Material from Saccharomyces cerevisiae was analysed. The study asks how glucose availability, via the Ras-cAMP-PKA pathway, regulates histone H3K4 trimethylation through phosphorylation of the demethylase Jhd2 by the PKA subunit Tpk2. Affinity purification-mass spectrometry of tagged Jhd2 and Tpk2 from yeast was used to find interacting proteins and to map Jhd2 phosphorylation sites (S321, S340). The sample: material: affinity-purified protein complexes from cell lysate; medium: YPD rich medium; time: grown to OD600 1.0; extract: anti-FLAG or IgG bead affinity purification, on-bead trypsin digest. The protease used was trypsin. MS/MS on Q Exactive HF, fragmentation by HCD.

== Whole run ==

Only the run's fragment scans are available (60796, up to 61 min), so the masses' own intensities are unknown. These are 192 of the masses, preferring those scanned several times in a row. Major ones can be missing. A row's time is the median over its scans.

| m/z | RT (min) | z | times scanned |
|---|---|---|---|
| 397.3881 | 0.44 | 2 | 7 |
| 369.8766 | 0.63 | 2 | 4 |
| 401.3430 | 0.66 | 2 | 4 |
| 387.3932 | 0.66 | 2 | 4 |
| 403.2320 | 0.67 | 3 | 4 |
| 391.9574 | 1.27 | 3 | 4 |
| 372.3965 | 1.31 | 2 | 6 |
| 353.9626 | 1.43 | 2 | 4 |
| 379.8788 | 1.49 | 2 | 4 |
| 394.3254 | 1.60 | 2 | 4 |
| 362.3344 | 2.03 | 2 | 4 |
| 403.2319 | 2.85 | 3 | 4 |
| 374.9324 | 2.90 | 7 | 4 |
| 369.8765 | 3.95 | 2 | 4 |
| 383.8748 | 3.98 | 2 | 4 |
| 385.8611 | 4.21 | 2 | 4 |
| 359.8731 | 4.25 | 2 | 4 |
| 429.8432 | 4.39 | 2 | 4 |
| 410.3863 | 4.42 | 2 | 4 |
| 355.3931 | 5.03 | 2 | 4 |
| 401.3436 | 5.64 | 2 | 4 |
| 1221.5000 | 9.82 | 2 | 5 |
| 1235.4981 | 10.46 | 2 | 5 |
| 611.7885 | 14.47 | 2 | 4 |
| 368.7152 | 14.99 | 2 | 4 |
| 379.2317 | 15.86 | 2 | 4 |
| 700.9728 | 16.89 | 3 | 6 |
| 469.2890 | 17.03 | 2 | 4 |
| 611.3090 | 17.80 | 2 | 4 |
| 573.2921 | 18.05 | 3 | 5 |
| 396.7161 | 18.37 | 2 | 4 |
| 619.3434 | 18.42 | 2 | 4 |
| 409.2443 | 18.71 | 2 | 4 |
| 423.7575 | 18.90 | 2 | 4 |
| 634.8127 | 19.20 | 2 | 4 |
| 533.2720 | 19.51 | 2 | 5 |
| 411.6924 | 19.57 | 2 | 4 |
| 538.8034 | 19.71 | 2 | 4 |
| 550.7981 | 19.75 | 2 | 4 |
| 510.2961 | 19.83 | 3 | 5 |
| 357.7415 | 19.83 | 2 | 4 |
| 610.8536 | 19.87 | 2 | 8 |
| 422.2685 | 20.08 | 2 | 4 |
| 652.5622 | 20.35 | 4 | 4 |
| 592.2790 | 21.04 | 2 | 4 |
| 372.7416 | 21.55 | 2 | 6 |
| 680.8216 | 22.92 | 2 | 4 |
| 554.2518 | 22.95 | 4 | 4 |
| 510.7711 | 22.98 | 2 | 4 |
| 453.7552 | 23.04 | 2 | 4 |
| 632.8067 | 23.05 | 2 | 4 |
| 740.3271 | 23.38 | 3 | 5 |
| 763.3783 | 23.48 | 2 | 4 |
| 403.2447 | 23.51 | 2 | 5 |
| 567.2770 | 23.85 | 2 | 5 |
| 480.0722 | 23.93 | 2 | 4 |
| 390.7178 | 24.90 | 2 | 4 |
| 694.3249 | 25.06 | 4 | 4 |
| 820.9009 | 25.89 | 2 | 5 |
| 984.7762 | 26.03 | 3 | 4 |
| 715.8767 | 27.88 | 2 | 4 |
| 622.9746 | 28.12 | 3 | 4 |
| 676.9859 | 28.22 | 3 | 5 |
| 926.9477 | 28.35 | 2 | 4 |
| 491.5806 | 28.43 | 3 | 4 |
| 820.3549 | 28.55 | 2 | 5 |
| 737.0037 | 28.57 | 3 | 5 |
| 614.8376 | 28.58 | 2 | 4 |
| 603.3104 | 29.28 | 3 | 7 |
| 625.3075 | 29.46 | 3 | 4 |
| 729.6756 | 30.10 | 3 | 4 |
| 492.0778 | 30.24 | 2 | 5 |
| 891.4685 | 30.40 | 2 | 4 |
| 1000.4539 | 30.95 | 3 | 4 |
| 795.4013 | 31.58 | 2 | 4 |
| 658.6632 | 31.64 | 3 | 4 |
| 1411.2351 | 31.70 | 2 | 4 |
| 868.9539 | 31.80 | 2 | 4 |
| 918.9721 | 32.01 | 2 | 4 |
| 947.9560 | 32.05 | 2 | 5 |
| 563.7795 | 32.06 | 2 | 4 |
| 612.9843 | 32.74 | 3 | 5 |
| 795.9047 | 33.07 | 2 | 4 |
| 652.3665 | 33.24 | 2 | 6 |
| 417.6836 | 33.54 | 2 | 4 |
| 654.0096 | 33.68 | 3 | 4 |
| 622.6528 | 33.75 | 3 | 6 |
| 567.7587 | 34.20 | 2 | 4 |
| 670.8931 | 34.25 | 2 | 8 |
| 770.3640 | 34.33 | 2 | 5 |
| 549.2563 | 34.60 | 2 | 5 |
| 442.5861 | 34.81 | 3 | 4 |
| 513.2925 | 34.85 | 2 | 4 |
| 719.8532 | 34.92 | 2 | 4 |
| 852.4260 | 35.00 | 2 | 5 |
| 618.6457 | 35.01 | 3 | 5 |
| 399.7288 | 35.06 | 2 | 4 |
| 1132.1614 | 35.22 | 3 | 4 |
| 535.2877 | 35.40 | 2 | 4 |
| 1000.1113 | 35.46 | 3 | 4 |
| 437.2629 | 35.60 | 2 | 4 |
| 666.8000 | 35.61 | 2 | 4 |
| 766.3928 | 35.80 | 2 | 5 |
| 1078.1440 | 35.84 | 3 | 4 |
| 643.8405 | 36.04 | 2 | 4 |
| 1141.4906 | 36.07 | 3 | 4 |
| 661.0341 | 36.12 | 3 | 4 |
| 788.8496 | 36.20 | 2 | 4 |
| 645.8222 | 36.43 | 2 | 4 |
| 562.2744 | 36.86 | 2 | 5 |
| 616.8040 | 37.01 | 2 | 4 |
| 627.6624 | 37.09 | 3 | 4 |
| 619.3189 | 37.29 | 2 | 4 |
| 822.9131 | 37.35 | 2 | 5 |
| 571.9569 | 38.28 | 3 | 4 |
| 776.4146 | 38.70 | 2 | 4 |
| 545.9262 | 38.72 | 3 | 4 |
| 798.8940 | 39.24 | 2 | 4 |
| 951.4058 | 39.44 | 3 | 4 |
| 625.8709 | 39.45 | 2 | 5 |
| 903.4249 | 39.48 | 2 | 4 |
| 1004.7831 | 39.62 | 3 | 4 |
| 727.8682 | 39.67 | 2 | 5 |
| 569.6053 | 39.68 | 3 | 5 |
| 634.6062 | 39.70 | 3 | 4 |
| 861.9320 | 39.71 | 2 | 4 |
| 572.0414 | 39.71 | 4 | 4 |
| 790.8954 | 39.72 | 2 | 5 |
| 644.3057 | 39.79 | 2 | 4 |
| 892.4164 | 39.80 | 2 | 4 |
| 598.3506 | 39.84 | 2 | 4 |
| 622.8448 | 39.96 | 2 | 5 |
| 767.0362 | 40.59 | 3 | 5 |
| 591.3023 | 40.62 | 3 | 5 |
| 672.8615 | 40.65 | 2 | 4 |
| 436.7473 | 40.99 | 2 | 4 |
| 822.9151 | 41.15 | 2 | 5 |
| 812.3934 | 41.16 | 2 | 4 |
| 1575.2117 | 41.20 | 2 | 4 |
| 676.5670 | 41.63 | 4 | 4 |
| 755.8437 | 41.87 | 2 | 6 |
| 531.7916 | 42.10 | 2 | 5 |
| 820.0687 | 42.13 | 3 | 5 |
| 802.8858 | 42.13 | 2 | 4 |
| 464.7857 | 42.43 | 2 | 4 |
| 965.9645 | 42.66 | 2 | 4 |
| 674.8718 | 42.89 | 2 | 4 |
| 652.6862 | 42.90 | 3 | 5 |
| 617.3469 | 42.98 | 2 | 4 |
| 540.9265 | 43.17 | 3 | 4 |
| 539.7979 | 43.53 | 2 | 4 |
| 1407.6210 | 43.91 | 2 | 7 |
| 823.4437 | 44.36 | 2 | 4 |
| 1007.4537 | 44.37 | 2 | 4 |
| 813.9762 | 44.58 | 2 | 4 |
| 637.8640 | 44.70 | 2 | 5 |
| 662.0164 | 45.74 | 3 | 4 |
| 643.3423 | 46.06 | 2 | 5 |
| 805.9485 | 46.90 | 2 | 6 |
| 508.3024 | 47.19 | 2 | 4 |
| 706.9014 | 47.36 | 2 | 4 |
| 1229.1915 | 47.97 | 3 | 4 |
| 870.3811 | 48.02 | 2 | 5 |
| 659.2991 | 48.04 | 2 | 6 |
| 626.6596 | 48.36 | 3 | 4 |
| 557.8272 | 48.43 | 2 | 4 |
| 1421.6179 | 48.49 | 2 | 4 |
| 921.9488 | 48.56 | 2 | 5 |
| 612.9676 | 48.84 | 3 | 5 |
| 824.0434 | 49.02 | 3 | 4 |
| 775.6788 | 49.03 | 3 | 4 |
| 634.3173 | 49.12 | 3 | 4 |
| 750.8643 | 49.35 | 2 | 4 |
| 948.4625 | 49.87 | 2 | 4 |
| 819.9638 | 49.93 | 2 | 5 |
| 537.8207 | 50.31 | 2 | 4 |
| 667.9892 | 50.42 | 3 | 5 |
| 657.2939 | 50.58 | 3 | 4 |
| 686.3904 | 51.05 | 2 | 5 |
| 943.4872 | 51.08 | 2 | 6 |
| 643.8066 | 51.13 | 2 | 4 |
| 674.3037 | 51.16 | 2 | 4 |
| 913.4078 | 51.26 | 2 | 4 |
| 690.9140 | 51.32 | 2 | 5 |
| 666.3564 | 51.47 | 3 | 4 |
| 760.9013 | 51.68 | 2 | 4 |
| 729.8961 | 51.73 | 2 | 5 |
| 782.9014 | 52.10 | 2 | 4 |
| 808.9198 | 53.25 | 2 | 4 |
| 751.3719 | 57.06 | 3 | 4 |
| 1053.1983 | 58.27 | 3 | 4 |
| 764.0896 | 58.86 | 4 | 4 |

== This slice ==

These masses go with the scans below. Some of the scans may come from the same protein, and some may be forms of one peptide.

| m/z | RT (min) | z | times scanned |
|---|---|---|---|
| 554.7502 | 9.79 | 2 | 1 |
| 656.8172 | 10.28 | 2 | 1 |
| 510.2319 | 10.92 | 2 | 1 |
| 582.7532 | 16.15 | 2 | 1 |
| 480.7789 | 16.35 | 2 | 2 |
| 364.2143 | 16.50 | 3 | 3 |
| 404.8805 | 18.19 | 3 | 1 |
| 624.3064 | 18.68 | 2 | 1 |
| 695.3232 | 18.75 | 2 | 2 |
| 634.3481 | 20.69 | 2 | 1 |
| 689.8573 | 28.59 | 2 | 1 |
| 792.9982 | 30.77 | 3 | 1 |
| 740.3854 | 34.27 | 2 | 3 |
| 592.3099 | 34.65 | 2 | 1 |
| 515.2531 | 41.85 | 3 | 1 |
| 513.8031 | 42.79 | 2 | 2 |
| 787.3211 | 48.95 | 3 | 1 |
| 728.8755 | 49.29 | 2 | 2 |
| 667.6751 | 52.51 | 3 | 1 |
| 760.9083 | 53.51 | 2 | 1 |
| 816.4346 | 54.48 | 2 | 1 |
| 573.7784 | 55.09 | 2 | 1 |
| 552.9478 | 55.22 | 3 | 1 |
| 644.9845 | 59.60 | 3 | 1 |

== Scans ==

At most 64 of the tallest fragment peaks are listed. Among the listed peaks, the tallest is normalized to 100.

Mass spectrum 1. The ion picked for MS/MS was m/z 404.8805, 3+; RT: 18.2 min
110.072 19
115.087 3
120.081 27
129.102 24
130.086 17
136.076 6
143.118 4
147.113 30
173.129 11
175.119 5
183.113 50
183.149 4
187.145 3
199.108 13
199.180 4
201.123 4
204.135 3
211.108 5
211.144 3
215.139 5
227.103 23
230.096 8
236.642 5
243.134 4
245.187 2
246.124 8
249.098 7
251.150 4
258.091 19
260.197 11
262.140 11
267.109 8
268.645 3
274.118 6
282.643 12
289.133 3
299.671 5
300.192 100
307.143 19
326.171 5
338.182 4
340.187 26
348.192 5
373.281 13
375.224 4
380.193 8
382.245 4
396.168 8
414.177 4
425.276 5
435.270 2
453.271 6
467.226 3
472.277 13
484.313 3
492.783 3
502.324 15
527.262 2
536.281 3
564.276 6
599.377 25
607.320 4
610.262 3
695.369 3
Peak labels: 110.072 = immonium H, 120.081 = immonium F, 129.102 = y_1-H2O, 130.086 = y_1-NH3, 147.113 = y_1, 215.139 = a_2, 236.642 = y_4^2, 243.134 = b_2, 262.140 = y_2, 326.171 = internal DPL, 375.224 = y_3, 380.193 = b_3, 396.168 = internal EHF-H2O, 414.177 = internal EHF, 472.277 = y_4, 527.262 = b_4
Call: IEHFVDPLDK [99%]

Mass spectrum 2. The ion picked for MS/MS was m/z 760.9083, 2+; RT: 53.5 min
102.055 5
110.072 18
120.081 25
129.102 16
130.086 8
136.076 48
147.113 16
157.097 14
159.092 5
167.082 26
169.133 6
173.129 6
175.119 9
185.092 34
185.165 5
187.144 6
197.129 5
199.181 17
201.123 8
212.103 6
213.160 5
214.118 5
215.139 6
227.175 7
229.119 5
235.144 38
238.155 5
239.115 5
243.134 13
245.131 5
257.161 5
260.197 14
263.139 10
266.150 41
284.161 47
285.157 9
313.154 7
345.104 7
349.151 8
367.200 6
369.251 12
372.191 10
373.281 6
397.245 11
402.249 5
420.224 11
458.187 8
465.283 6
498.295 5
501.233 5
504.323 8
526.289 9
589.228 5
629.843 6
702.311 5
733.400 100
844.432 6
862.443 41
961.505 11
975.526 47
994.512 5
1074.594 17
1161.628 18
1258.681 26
Peak labels: 102.055 = immonium E, 120.081 = immonium F, 136.076 = immonium Y, 157.097 = internal PS-CO, 167.082 = internal PS-H2O, 169.133 = internal VP-CO, 175.119 = y_1, 185.092 = internal PS, 185.165 = internal VI-CO, 197.129 = internal VP, 213.160 = internal VI, 215.139 = internal IE-CO, 235.144 = a_2, 243.134 = internal IE, 245.131 = b_2-H2O, 263.139 = b_2, 266.150 = internal VPS-H2O, 284.161 = internal VPS, 367.200 = y_7^2, 397.245 = internal PSVI, 402.249 = y_4, 526.289 = internal PSVIE, 629.843 = y_12^2, 733.400 = y_7, 844.432 = y_8-H2O, 862.443 = y_8, 975.526 = y_9, 1074.594 = y_10, 1161.628 = y_11, 1258.681 = y_12
Call: YVPSVIEPSFGIGR [99%]

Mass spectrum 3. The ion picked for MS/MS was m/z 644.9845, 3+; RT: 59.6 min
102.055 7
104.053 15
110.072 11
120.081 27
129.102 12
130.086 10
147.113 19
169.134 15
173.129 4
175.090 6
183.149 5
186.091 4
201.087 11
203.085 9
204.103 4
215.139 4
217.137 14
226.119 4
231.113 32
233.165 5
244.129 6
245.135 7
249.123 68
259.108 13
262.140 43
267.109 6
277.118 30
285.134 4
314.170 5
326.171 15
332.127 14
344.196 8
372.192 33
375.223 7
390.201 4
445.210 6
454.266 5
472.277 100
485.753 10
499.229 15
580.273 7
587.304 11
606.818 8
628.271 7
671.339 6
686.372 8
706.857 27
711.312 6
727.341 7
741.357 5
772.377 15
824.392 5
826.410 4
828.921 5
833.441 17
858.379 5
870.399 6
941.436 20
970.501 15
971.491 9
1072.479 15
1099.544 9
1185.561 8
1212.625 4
Against scan 1, this peptide measures about 720.31 Da heavier. Shared peaks include scan 1's y_1, y_2, y_3 and y_4.
Peak labels: 102.055 = a_1, 104.053 = immonium M, 110.072 = immonium H, 120.081 = immonium F, 129.102 = y_1-H2O, 130.086 = y_1-NH3, 147.113 = y_1, 175.090 = internal MA-CO, 201.087 = internal AE, 203.085 = internal MA, 244.129 = y_2-H2O, 249.123 = a_2, 259.108 = b_2-H2O, 262.140 = y_2, 267.109 = internal EH, 277.118 = b_2, 285.134 = internal HF, 314.170 = internal AEI, 326.171 = internal DPL, 332.127 = internal MAE, 372.192 = b_3-H2O, 375.223 = y_3, 390.201 = b_3, 445.210 = internal LMAE, 454.266 = y_4-H2O, 472.277 = y_4, 485.753 = y_8^2, 499.229 = internal HFVD, 587.304 = y_5, 606.818 = y_10^2, 671.339 = y_11^2, 686.372 = y_6, 706.857 = y_12^2, 772.377 = y_13^2, 828.921 = y_14^2, 833.441 = y_7, 970.501 = y_8, 1099.544 = y_9, 1212.625 = y_10
Call: EFLMAEIEHFVDPLDK [99%]

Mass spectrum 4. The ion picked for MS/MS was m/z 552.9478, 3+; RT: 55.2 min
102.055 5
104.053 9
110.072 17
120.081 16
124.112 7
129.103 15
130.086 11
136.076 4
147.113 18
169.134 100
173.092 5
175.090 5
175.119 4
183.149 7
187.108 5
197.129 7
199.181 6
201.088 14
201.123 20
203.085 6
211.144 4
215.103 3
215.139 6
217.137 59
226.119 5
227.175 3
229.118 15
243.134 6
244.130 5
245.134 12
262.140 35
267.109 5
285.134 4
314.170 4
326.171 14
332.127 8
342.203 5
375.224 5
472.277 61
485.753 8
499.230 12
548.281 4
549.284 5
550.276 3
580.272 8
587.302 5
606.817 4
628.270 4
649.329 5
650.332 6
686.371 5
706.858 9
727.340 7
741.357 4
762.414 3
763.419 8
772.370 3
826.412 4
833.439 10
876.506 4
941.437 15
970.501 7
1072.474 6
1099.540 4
Compared with scan 3, the neutral mass is about 276.11 Da lighter. Recurring here: scan 3's y_6, y_7, y_8, y_8^2, y_9, y_10^2, y_12^2 and y_13^2.
Peak labels: 102.055 = immonium E, 104.053 = immonium M, 110.072 = immonium H, 120.081 = immonium F, 129.103 = y_1-H2O, 130.086 = y_1-NH3, 147.113 = y_1, 173.092 = internal AE-CO, 175.090 = internal MA-CO, 183.149 = internal PL-CO, 187.108 = internal VD-CO, 201.088 = internal AE, 201.123 = internal LD-CO, 203.085 = internal MA, 211.144 = internal PL, 215.103 = internal VD, 215.139 = internal EI-CO, 217.137 = a_2, 229.118 = internal LD, 243.134 = internal EI, 244.130 = y_2-H2O, 245.134 = b_2, 262.140 = y_2, 267.109 = internal EH, 285.134 = internal HF, 314.170 = internal AEI, 326.171 = internal DPL, 332.127 = internal MAE, 375.224 = y_3, 472.277 = y_4, 485.753 = y_8^2, 499.230 = internal HFVD, 550.276 = y_9^2, 587.302 = y_5, 606.817 = y_10^2, 686.371 = y_6, 706.858 = y_12^2, 772.370 = y_13^2, 833.439 = y_7, 970.501 = y_8, 1099.540 = y_9
Call: LMAEIEHFVDPLDK [99%]

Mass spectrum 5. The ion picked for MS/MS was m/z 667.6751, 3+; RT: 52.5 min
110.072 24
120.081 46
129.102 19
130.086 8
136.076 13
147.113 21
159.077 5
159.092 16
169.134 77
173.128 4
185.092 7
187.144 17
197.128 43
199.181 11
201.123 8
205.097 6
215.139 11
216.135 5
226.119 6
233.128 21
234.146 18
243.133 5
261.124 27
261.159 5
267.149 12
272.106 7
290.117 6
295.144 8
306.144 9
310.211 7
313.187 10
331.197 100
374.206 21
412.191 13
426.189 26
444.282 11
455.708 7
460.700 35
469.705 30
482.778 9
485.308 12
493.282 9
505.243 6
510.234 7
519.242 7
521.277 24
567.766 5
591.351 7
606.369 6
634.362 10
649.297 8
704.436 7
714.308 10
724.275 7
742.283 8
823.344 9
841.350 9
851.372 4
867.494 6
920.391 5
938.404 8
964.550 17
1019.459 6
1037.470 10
Peak labels: 110.072 = immonium H, 120.081 = immonium F, 129.102 = y_1-H2O, 130.086 = y_1-NH3, 136.076 = immonium Y, 147.113 = y_1, 169.134 = a_2, 185.092 = internal PS, 197.128 = b_2, 216.135 = y_2-H2O, 233.128 = internal PY-CO, 234.146 = y_2, 261.124 = internal PY, 261.159 = internal IF, 310.211 = b_3, 313.187 = y_3-H2O, 331.197 = y_3, 374.206 = internal PYI, 426.189 = b_7^2, 444.282 = y_4, 460.700 = b_8-H2O^2, 469.705 = b_8^2, 482.778 = y_8^2, 510.234 = b_9-H2O^2, 519.242 = b_9^2, 521.277 = internal PYIF, 567.766 = b_10^2, 591.351 = y_5, 634.362 = internal PYIFI, 649.297 = b_11^2, 704.436 = y_6, 714.308 = b_6, 851.372 = b_7, 867.494 = y_7, 920.391 = b_8-H2O, 938.404 = b_8, 964.550 = y_8, 1019.459 = b_9-H2O, 1037.470 = b_9
Call: PVLC[Carbamidomethyl]EDHSVPYIFIPSK [99%]

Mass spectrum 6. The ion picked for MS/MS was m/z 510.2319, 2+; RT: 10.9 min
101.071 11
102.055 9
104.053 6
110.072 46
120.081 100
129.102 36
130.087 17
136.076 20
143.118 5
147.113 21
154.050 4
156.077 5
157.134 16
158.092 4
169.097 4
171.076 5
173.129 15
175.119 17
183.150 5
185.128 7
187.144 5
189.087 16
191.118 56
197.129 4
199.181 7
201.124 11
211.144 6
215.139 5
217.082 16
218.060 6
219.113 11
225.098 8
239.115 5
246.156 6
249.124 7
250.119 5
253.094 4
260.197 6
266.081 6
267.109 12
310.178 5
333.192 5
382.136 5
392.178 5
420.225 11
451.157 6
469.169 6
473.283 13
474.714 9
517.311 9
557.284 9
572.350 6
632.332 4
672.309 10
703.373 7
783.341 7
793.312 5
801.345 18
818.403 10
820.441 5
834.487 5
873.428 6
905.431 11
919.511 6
Peak labels: 102.055 = immonium E, 110.072 = immonium H, 120.081 = immonium F, 129.102 = y_1-H2O, 130.087 = y_1-NH3, 147.113 = y_1, 191.118 = a_2, 219.113 = b_2, 225.098 = internal HS, 253.094 = internal DH, 333.192 = y_2, 382.136 = internal EDH, 392.178 = y_6-H2O^2, 420.225 = y_3, 469.169 = internal EDHS, 474.714 = y_7^2, 557.284 = y_4, 672.309 = y_5, 783.341 = y_6-H2O, 801.345 = y_6
Call: AFEDHSWK [99%]

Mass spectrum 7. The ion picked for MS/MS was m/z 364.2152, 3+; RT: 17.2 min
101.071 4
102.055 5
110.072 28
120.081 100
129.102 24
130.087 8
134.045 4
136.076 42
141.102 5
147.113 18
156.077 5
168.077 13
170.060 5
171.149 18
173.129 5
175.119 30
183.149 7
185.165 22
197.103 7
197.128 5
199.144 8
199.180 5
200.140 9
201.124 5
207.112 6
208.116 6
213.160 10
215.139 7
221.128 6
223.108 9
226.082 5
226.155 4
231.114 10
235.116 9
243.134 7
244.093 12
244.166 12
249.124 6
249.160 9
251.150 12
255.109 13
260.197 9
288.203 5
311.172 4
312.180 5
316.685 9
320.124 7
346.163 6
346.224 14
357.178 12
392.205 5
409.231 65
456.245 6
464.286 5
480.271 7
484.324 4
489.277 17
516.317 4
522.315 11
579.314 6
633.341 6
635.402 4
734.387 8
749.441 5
Peak labels: 102.055 = immonium E, 110.072 = immonium H, 175.119 = y_1, 185.165 = a_2, 213.160 = b_2, 312.180 = y_2, 357.178 = internal LEN, 392.205 = y_3-NH3, 409.231 = y_3, 456.245 = b_4, 522.315 = y_4, 635.402 = y_5, 749.441 = y_6
Call: VLENIIPHR [90%]

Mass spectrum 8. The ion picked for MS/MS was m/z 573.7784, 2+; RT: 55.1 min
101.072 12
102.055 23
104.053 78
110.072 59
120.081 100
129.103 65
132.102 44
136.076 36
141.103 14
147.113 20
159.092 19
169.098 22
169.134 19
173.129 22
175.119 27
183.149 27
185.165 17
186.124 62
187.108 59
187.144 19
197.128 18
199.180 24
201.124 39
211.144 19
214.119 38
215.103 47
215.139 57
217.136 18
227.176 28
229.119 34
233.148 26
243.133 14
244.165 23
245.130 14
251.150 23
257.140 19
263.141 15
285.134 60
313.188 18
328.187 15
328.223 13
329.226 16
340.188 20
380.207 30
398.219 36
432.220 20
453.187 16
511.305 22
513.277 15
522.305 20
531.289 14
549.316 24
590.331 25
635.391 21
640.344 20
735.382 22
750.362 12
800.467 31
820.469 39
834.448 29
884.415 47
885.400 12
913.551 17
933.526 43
Peak labels: 102.055 = immonium E, 104.053 = immonium M, 110.072 = immonium H, 120.081 = immonium F, 132.102 = y_1, 245.130 = y_2-H2O, 257.140 = a_2, 263.141 = y_2, 285.134 = b_2, 380.207 = b_3-H2O, 398.219 = b_3, 511.305 = b_4, 640.344 = b_5, 884.415 = b_7
Call: HFILEEDML [99%]

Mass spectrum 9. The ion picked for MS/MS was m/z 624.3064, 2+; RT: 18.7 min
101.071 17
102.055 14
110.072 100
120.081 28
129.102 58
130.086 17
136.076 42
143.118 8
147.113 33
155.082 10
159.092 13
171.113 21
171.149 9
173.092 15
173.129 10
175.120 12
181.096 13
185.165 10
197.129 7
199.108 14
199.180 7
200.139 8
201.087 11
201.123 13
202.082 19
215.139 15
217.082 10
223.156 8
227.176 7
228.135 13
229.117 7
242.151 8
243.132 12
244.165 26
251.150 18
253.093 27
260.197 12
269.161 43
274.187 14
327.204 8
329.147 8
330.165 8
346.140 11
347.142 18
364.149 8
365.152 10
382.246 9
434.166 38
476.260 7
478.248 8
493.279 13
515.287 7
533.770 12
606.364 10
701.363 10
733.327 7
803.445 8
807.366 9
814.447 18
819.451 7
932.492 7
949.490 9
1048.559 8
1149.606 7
Peak labels: 110.072 = immonium H, 136.076 = immonium Y, 159.092 = immonium W, 330.165 = internal DTI, 434.166 = y_3, 476.260 = b_8^2, 515.287 = b_5, 533.770 = b_9^2, 701.363 = b_6, 733.327 = y_5, 814.447 = b_7
Call: KGDTIWIHDY [65%]; alternatively none of these [35%]

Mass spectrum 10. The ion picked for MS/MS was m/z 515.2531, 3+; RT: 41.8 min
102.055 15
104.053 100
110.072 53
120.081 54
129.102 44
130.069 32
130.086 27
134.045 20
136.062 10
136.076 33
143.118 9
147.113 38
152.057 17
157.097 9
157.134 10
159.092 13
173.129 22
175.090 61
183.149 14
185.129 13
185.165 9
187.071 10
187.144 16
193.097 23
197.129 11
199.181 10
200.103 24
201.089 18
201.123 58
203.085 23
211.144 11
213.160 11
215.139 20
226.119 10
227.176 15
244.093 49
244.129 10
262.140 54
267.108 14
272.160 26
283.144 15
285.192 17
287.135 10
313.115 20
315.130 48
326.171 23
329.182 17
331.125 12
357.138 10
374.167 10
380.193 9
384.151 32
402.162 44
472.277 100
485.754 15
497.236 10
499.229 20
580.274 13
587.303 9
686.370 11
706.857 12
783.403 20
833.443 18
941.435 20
Compared with scan 4, the neutral mass is about 113.08 Da lighter. The peaks in common include that scan's y_1, y_2, y_4, y_5, y_6, y_7, y_8^2 and y_12^2.
Peak labels: 102.055 = immonium E, 104.053 = immonium M, 110.072 = immonium H, 120.081 = immonium F, 129.102 = y_1-H2O, 130.086 = y_1-NH3, 147.113 = y_1, 175.090 = a_2, 203.085 = b_2, 244.129 = y_2-H2O, 262.140 = y_2, 326.171 = internal DPL, 380.193 = internal IEH, 472.277 = y_4, 485.754 = y_8^2, 499.229 = internal HFVD, 587.303 = y_5, 686.370 = y_6, 706.857 = y_12^2, 833.443 = y_7
Call: MAEIEHFVDPLDK [99%]

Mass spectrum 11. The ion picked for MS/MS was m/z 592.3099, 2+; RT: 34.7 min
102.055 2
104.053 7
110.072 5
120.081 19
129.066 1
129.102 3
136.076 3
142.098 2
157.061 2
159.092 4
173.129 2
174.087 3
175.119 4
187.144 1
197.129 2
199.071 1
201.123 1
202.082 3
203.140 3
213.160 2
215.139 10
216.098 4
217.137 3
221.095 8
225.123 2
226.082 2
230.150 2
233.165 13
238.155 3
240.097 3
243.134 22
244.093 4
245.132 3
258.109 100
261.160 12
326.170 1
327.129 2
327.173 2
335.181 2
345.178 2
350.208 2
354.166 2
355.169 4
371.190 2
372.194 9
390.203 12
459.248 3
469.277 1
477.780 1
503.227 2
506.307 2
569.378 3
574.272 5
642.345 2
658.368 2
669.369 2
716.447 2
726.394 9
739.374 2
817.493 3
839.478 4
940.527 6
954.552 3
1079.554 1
Peak labels: 102.055 = immonium E, 120.081 = immonium F, 136.076 = immonium Y, 175.119 = y_1, 216.098 = a_2, 226.082 = b_2-H2O, 244.093 = b_2, 327.129 = b_3-H2O, 506.307 = y_4, 669.369 = y_5, 726.394 = y_6, 839.478 = y_7, 940.527 = y_8
Call: NETLGYFIAR [95%]

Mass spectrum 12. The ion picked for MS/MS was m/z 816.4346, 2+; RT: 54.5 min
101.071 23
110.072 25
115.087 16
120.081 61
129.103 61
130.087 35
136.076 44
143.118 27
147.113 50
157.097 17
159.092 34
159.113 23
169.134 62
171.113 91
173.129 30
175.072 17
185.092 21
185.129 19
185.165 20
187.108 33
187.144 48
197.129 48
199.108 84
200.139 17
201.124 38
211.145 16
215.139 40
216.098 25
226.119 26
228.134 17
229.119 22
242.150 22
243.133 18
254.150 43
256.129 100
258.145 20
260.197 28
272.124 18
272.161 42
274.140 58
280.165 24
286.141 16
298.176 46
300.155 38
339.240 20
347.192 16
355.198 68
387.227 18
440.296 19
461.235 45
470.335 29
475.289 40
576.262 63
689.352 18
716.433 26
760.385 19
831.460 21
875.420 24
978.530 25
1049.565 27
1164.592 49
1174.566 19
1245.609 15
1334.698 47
Peak labels: 101.071 = immonium Q, 120.081 = immonium F, 129.103 = y_1-H2O, 130.087 = y_1-NH3, 147.113 = y_1, 171.113 = a_2, 199.108 = b_2, 254.150 = internal PVG, 260.197 = y_2, 280.165 = b_3-H2O, 286.141 = internal GID, 298.176 = b_3, 300.155 = internal IDA, 355.198 = b_4, 475.289 = y_4, 716.433 = y_6, 831.460 = y_7, 978.530 = y_8, 1049.565 = y_9, 1164.592 = y_10, 1334.698 = y_12
Call: TPVGIDAFDLQSQLK [99%]

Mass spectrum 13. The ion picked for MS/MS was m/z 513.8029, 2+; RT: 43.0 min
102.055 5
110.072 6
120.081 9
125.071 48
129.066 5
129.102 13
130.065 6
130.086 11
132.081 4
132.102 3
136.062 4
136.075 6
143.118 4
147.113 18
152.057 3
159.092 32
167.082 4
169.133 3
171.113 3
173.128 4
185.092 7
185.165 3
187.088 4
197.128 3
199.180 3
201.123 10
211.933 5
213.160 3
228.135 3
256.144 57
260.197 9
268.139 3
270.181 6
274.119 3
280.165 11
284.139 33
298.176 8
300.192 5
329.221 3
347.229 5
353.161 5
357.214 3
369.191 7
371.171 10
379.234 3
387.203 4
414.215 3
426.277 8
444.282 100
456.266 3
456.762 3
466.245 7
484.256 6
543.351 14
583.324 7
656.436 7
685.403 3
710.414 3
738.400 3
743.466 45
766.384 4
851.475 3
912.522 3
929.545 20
Peak labels: 129.102 = y_1-H2O, 130.086 = y_1-NH3, 147.113 = y_1, 159.092 = immonium W, 167.082 = internal PS-H2O, 169.133 = internal VP-CO, 173.128 = internal SI-CO, 185.092 = internal PS, 185.165 = internal IV-CO, 197.128 = internal VP, 201.123 = internal SI, 213.160 = internal IV, 256.144 = a_2, 260.197 = y_2, 274.119 = internal WS, 280.165 = internal PSI-H2O, 284.139 = b_2, 298.176 = internal PSI, 300.192 = internal SIV, 329.221 = y_3-H2O, 347.229 = y_3, 353.161 = b_3-H2O, 369.191 = internal WSI-H2O, 371.171 = b_3, 387.203 = internal WSI, 444.282 = y_4, 456.762 = y_8-NH3^2, 466.245 = b_4-H2O, 484.256 = b_4, 543.351 = y_5, 583.324 = b_5, 656.436 = y_6, 743.466 = y_7, 912.522 = y_8-NH3, 929.545 = y_8
Call: PWSIVPSIK [99%]

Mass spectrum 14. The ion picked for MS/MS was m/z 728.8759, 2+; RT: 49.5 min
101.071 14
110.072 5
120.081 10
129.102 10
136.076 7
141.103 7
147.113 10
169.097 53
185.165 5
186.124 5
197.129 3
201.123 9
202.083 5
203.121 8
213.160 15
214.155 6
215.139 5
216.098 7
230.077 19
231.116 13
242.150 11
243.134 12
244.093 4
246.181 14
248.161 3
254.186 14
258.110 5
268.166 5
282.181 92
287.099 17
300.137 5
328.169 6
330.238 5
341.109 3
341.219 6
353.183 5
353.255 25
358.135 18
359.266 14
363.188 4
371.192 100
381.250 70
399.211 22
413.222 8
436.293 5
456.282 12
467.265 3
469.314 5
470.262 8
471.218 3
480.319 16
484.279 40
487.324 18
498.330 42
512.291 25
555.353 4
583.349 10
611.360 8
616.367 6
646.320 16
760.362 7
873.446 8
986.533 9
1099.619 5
Peak labels: 129.102 = y_1-H2O, 147.113 = y_1, 202.083 = a_2, 230.077 = b_2, 248.161 = y_2, 287.099 = b_3, 341.109 = b_4-NH3, 358.135 = b_4, 363.188 = y_3, 471.218 = b_5, 646.320 = y_5, 760.362 = y_6, 873.446 = y_7, 986.533 = y_8, 1099.619 = y_9
Call: NDGAIIINPWDTK [90%]

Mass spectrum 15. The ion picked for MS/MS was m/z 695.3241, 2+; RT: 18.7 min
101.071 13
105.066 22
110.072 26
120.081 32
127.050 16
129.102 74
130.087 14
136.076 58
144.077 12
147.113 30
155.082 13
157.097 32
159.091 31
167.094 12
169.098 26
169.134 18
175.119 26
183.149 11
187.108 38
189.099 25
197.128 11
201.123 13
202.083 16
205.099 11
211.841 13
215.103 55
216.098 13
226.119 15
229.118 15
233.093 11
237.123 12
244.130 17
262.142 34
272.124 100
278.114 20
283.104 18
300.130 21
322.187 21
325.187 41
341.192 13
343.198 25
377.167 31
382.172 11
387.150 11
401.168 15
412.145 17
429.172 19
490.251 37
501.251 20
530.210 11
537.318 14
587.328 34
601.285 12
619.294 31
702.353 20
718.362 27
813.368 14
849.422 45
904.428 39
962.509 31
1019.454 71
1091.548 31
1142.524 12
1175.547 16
Peak labels: 129.102 = y_1-H2O, 130.087 = y_1-NH3, 147.113 = y_1, 187.108 = a_2, 215.103 = b_2, 244.130 = a_3, 262.142 = y_2, 272.124 = b_3, 377.167 = y_3, 387.150 = internal DGVD, 401.168 = internal VDGE, 490.251 = y_4, 601.285 = y_5-H2O, 619.294 = y_5, 718.362 = y_6, 904.428 = y_8, 1019.454 = y_9, 1175.547 = y_11
Call: VDGVDGEVELDDK [99%]

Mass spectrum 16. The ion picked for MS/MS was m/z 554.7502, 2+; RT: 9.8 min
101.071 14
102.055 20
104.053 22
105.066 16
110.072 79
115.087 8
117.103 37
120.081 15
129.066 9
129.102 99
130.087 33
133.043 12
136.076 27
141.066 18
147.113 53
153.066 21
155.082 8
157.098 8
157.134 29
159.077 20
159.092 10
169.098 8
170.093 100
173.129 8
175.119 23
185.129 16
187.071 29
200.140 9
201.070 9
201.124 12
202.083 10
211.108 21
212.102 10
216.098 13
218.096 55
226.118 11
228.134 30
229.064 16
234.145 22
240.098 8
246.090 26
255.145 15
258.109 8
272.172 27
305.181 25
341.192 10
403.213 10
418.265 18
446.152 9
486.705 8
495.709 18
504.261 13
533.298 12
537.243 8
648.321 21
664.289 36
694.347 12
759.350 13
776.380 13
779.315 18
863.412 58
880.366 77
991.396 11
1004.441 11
Peak labels: 101.071 = immonium Q, 104.053 = immonium M, 129.102 = y_1-H2O, 130.087 = y_1-NH3, 147.113 = y_1, 218.096 = a_2, 229.064 = b_2-NH3, 234.145 = y_2, 246.090 = b_2, 305.181 = y_3, 418.265 = y_4, 446.152 = internal SQDD, 533.298 = y_5, 648.321 = y_6, 759.350 = y_7-NH3, 776.380 = y_7, 863.412 = y_8
Call: NMSQDDLASK [99%]

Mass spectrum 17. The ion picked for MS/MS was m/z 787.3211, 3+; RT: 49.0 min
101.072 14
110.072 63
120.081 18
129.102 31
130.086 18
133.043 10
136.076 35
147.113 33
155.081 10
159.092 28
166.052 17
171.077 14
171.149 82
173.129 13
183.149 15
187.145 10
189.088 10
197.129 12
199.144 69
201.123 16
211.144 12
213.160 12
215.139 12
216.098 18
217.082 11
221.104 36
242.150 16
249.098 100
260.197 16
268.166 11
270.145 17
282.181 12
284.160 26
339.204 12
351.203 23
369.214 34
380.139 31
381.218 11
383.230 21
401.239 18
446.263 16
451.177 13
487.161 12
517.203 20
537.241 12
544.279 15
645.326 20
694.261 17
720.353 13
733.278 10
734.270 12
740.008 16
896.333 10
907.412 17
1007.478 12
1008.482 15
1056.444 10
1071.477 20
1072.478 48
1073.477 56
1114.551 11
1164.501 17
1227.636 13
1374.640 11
Peak labels: 101.072 = immonium Q, 110.072 = immonium H, 129.102 = y_1-H2O, 130.086 = y_1-NH3, 133.043 = immonium C(cam), 136.076 = immonium Y, 147.113 = y_1, 159.092 = immonium W, 221.104 = a_2, 249.098 = b_2, 260.197 = y_2, 380.139 = b_3, 446.263 = y_4, 451.177 = b_4, 517.203 = b_9^2, 694.261 = b_6, 896.333 = b_8, 1056.444 = y_18^2, 1164.501 = y_10
Call: [Gln->pyro-Glu]-QHMANEMAHYAADC[Carbamidomethyl]WDGELK [99%]

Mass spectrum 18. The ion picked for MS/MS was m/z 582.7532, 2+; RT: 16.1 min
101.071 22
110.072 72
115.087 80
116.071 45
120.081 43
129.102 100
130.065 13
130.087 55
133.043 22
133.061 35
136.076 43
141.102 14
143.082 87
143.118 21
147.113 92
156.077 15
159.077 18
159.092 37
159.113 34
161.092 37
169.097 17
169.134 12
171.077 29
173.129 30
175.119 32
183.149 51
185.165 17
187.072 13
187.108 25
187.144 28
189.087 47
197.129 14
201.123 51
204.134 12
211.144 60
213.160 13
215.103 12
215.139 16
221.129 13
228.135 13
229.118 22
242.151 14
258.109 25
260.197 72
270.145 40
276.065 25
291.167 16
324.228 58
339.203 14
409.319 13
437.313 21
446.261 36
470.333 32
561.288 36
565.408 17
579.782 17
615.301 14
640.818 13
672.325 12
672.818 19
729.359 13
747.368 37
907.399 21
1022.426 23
Compared with scan 17, this peptide measures about 1195.45 Da lighter. Recurring here: that scan's y_1, y_2 and y_4.
Peak labels: 115.087 = a_2, 129.102 = y_1-H2O, 130.087 = y_1-NH3, 133.043 = immonium C(cam), 143.082 = b_2, 147.113 = y_1, 159.092 = immonium W, 258.109 = b_3, 260.197 = y_2, 446.261 = y_4, 561.288 = y_5, 729.359 = y_6-H2O, 747.368 = y_6, 907.399 = y_7, 1022.426 = y_8
Call: AADC[Carbamidomethyl]WDGELK [99%]

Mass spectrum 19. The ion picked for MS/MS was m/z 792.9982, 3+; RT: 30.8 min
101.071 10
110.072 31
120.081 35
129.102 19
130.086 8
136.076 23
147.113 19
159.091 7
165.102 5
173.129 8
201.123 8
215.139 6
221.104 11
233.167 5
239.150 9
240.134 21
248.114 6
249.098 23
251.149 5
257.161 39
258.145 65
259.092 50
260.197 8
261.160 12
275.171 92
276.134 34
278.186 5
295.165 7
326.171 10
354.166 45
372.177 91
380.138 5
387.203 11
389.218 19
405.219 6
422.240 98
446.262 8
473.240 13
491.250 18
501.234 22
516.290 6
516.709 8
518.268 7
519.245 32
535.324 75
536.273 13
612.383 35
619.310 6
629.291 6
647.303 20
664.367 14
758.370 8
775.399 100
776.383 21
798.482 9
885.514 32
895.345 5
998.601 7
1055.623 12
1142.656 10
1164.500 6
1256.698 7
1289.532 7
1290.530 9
Compared with scan 17, this peptide measures about 17.03 Da heavier. The peaks in common include scan 17's y_1, y_2, y_4 and y_10.
Peak labels: 101.071 = a_1, 110.072 = immonium H, 129.102 = y_1-H2O, 130.086 = y_1-NH3, 136.076 = immonium Y, 147.113 = y_1, 159.091 = immonium W, 248.114 = b_2-H2O, 249.098 = b_2-NH3, 260.197 = y_2, 380.138 = b_3-NH3, 446.262 = y_4, 516.709 = b_9-H2O^2, 895.345 = b_8-H2O, 1164.500 = y_10
Call: QHMANEMAHYAADC[Carbamidomethyl]WDGELK [60%]; alternatively none of these [40%]
Likely co-fragmented peptide: VTGANSGISSVPINLR/2 at m/z 792.94, with 201.123 = b_2, 258.145 = b_3, 612.383 = y_5, 798.482 = y_7, 885.514 = y_8, 998.601 = y_9, 1055.623 = y_10, 1142.656 = y_11, 1256.698 = y_12

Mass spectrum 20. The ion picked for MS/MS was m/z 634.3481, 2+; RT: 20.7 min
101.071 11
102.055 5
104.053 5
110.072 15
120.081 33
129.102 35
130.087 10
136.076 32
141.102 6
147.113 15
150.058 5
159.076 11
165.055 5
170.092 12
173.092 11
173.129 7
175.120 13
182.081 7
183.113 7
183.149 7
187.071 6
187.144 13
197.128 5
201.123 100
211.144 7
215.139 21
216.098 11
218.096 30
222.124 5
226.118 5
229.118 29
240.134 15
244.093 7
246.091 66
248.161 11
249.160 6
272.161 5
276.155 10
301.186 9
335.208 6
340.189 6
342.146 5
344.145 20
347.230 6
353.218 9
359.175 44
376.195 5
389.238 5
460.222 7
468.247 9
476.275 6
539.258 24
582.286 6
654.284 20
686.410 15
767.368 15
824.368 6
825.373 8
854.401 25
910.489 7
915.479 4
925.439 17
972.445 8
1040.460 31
Peak labels: 101.071 = immonium Q, 102.055 = immonium E, 129.102 = y_1-H2O, 130.087 = y_1-NH3, 147.113 = y_1, 222.124 = b_2-H2O, 240.134 = b_2, 248.161 = y_2, 335.208 = b_3-H2O, 347.230 = y_3, 353.218 = b_3, 468.247 = b_4, 476.275 = y_4, 582.286 = b_5, 686.410 = y_6, 915.479 = y_8
Call: [Gln->pyro-Glu]-QKLDNPIEVTK [90%]
Likely co-fragmented peptide: DIDASLDYNSR/2 at m/z 634.79, with 175.120 = y_1, 229.118 = b_2, 344.145 = b_3, 376.195 = y_3, 539.258 = y_4, 654.284 = y_5, 767.368 = y_6, 854.401 = y_7, 925.439 = y_8, 1040.460 = y_9

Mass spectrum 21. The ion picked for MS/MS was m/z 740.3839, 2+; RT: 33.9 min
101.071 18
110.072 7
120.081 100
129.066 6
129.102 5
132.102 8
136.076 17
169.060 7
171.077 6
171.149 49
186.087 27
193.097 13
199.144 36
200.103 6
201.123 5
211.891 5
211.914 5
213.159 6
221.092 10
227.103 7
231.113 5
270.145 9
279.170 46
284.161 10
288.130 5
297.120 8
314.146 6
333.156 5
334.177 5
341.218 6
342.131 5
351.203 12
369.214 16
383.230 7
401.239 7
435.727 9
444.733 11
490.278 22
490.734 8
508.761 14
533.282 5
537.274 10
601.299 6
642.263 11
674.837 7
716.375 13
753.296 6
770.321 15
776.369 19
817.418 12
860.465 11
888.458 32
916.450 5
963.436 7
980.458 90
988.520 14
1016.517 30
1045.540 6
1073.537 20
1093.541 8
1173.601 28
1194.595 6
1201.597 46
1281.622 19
Peak labels: 101.071 = immonium Q, 120.081 = immonium F, 132.102 = y_1, 136.076 = immonium Y, 186.087 = internal QG, 193.097 = a_2, 200.103 = internal AQ, 221.092 = b_2, 227.103 = internal PE, 279.170 = y_2, 314.146 = internal QGQ, 333.156 = internal GQF, 334.177 = b_3, 435.727 = b_8-H2O^2, 444.733 = b_8^2, 490.278 = b_4, 508.761 = b_9^2, 537.274 = b_10^2, 601.299 = b_11^2, 674.837 = b_12^2, 716.375 = b_6, 817.418 = b_7, 860.465 = a_8, 888.458 = b_8, 988.520 = a_9, 1016.517 = b_9, 1045.540 = a_10, 1073.537 = b_10, 1173.601 = a_11, 1201.597 = b_11
Call: GYLRPETAQGQFL [99%]

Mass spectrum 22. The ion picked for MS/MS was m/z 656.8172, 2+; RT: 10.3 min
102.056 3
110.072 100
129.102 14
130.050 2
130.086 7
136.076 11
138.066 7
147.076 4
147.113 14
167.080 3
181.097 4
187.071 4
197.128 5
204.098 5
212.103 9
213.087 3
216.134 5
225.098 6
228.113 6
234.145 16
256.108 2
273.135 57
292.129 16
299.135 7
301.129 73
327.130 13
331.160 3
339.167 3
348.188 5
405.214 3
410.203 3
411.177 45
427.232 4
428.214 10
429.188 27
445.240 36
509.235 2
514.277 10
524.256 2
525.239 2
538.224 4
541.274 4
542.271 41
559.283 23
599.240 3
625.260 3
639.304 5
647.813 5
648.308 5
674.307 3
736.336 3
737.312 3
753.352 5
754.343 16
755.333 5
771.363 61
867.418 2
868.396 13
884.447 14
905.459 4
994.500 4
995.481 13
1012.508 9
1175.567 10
Peak labels: 110.072 = immonium H, 129.102 = y_1-H2O, 130.086 = y_1-NH3, 136.076 = immonium Y, 147.113 = y_1, 212.103 = internal NP, 213.087 = internal PD, 216.134 = y_2-H2O, 234.145 = y_2, 273.135 = a_2, 292.129 = internal YQ, 299.135 = internal PNS, 301.129 = b_2, 327.130 = internal PDN, 331.160 = y_3-NH3, 348.188 = y_3, 405.214 = internal YQI, 411.177 = b_3-H2O, 427.232 = y_4-H2O, 428.214 = y_4-NH3, 429.188 = b_3, 445.240 = y_4, 514.277 = a_4, 524.256 = b_4-H2O, 538.224 = internal PDNPN, 541.274 = y_5-H2O, 542.271 = b_4, 559.283 = y_5, 625.260 = internal PDNPNS, 647.813 = parent-H2O^2, 648.308 = parent-NH3^2, 674.307 = y_6, 736.336 = b_6-H2O, 753.352 = y_7-H2O, 771.363 = y_7, 867.418 = y_8-NH3, 868.396 = b_7, 884.447 = y_8, 994.500 = y_9-H2O, 995.481 = y_9-NH3, 1012.508 = y_9, 1175.567 = y_10
Call: HYQIPDNPNSK [99%]

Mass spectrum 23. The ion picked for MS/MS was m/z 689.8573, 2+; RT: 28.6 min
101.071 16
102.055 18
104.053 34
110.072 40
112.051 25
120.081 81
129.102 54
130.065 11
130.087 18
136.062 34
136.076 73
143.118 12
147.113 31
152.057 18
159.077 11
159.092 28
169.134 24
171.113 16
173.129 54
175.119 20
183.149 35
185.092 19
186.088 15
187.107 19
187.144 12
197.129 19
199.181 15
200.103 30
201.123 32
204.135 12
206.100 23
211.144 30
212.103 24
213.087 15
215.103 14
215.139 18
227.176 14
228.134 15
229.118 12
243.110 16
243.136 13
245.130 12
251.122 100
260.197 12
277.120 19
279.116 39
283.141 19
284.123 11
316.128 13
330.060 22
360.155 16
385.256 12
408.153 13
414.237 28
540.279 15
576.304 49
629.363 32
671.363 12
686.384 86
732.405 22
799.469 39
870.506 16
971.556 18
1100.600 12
Peak labels: 101.071 = immonium Q, 102.055 = immonium E, 104.053 = immonium M, 120.081 = immonium F, 129.102 = y_1-H2O, 130.087 = y_1-NH3, 147.113 = y_1, 251.122 = a_2, 260.197 = y_2, 279.116 = b_2, 629.363 = y_6, 686.384 = y_7, 799.469 = y_8, 870.506 = y_9, 971.556 = y_10, 1100.600 = y_11
Call: MFETAIGPSGQLK [99%]

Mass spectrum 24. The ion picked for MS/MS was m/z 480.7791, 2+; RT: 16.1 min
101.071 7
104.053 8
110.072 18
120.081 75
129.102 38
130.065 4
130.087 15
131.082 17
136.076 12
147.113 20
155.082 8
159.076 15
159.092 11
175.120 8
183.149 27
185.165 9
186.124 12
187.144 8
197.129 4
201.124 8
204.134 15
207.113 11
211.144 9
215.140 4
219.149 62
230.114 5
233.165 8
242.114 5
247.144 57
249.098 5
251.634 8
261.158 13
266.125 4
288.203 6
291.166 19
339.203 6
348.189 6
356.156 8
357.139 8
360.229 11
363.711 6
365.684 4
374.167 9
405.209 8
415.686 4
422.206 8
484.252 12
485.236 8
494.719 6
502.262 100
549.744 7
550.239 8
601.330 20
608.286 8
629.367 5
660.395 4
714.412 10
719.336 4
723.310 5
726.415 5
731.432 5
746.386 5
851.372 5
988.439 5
Peak labels: 120.081 = immonium F, 129.102 = y_1-H2O, 130.087 = y_1-NH3, 147.113 = y_1, 155.082 = internal PG, 197.129 = internal VP, 219.149 = a_2, 242.114 = internal PGS, 247.144 = b_2, 251.634 = y_5^2, 261.158 = y_2, 348.189 = y_3, 356.156 = internal PGSN, 360.229 = b_3, 405.209 = y_4, 484.252 = y_5-H2O, 485.236 = y_5-NH3, 502.262 = y_5, 601.330 = y_6, 714.412 = y_7
Call: VFIVPGSNK [99%]

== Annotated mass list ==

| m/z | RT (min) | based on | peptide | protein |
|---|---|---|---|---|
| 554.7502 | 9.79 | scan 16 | NMSQDDLASK | GRS1 |
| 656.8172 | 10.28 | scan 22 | HYQIPDNPNSK | TSL1 (or a close relative) |
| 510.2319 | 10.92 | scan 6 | AFEDHSWK | TSL1 |
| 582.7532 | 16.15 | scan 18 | AADC[Carbamidomethyl]WDGELK | GRS1 |
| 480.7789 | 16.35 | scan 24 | VFIVPGSNK | NHP2 |
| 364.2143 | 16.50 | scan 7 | VLENIIPHR | TSL1 |
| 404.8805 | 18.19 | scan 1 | IEHFVDPLDK | GRS1 |
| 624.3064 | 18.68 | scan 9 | KGDTIWIHDY (uncertain) | TSL1, if the peptide is right |
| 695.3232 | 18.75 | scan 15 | VDGVDGEVELDDK | GRS1 |
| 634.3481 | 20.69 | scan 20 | [Gln->pyro-Glu]-QKLDNPIEVTK | GRS1 |
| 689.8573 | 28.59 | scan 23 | MFETAIGPSGQLK | GRS1 |
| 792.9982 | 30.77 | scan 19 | QHMANEMAHYAADC[Carbamidomethyl]WDGELK (uncertain) | GRS1, if the peptide is right |
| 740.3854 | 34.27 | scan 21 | GYLRPETAQGQFL | GRS1 |
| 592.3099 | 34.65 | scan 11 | NETLGYFIAR | GRS1 |
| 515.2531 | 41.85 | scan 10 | MAEIEHFVDPLDK | GRS1 |
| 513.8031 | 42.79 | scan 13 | PWSIVPSIK | TSL1 |
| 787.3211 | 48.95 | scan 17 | [Gln->pyro-Glu]-QHMANEMAHYAADC[Carbamidomethyl]WDGELK | GRS1 |
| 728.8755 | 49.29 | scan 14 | NDGAIIINPWDTK | TSL1 |
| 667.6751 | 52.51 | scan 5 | PVLC[Carbamidomethyl]EDHSVPYIFIPSK | NHP2 |
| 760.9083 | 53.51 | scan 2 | YVPSVIEPSFGIGR | GRS1 |
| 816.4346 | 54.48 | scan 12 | TPVGIDAFDLQSQLK | TSL1 |
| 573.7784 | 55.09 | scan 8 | HFILEEDML | GRS1 |
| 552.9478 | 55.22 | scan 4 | LMAEIEHFVDPLDK | GRS1 |
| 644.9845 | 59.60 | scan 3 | EFLMAEIEHFVDPLDK | GRS1 |

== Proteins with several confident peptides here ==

- Scans 1, 2, 3, 4, 8, 10, 11, 15, 16, 17, 18, 20, 21 and 23: 14 peptides of Glycine--tRNA ligase 1, mitochondrial (GRS1, P38088). These scans cover residues 87-95, 233-258, 297-312, 356-365, 384-403, 437-447, 474-483, 497-509 and 525-538 of its 690 residues. Scan 19 may belong here too.
- Scans 5 and 24: 2 peptides of H/ACA ribonucleoprotein complex subunit NHP2 (NHP2, P32495). These scans cover residues 91-107 and 123-131 of its 156 residues.
- Scans 6, 7, 12, 13, 14 and 22: 6 peptides of Trehalose synthase complex regulatory subunit TSL1 (TSL1, P38427). These scans cover residues 345-353, 366-374, 434-452, 572-586 and 741-753 of its 1098 residues. 1 of the peptides could also come from a close relative. Scan 9 may belong here too.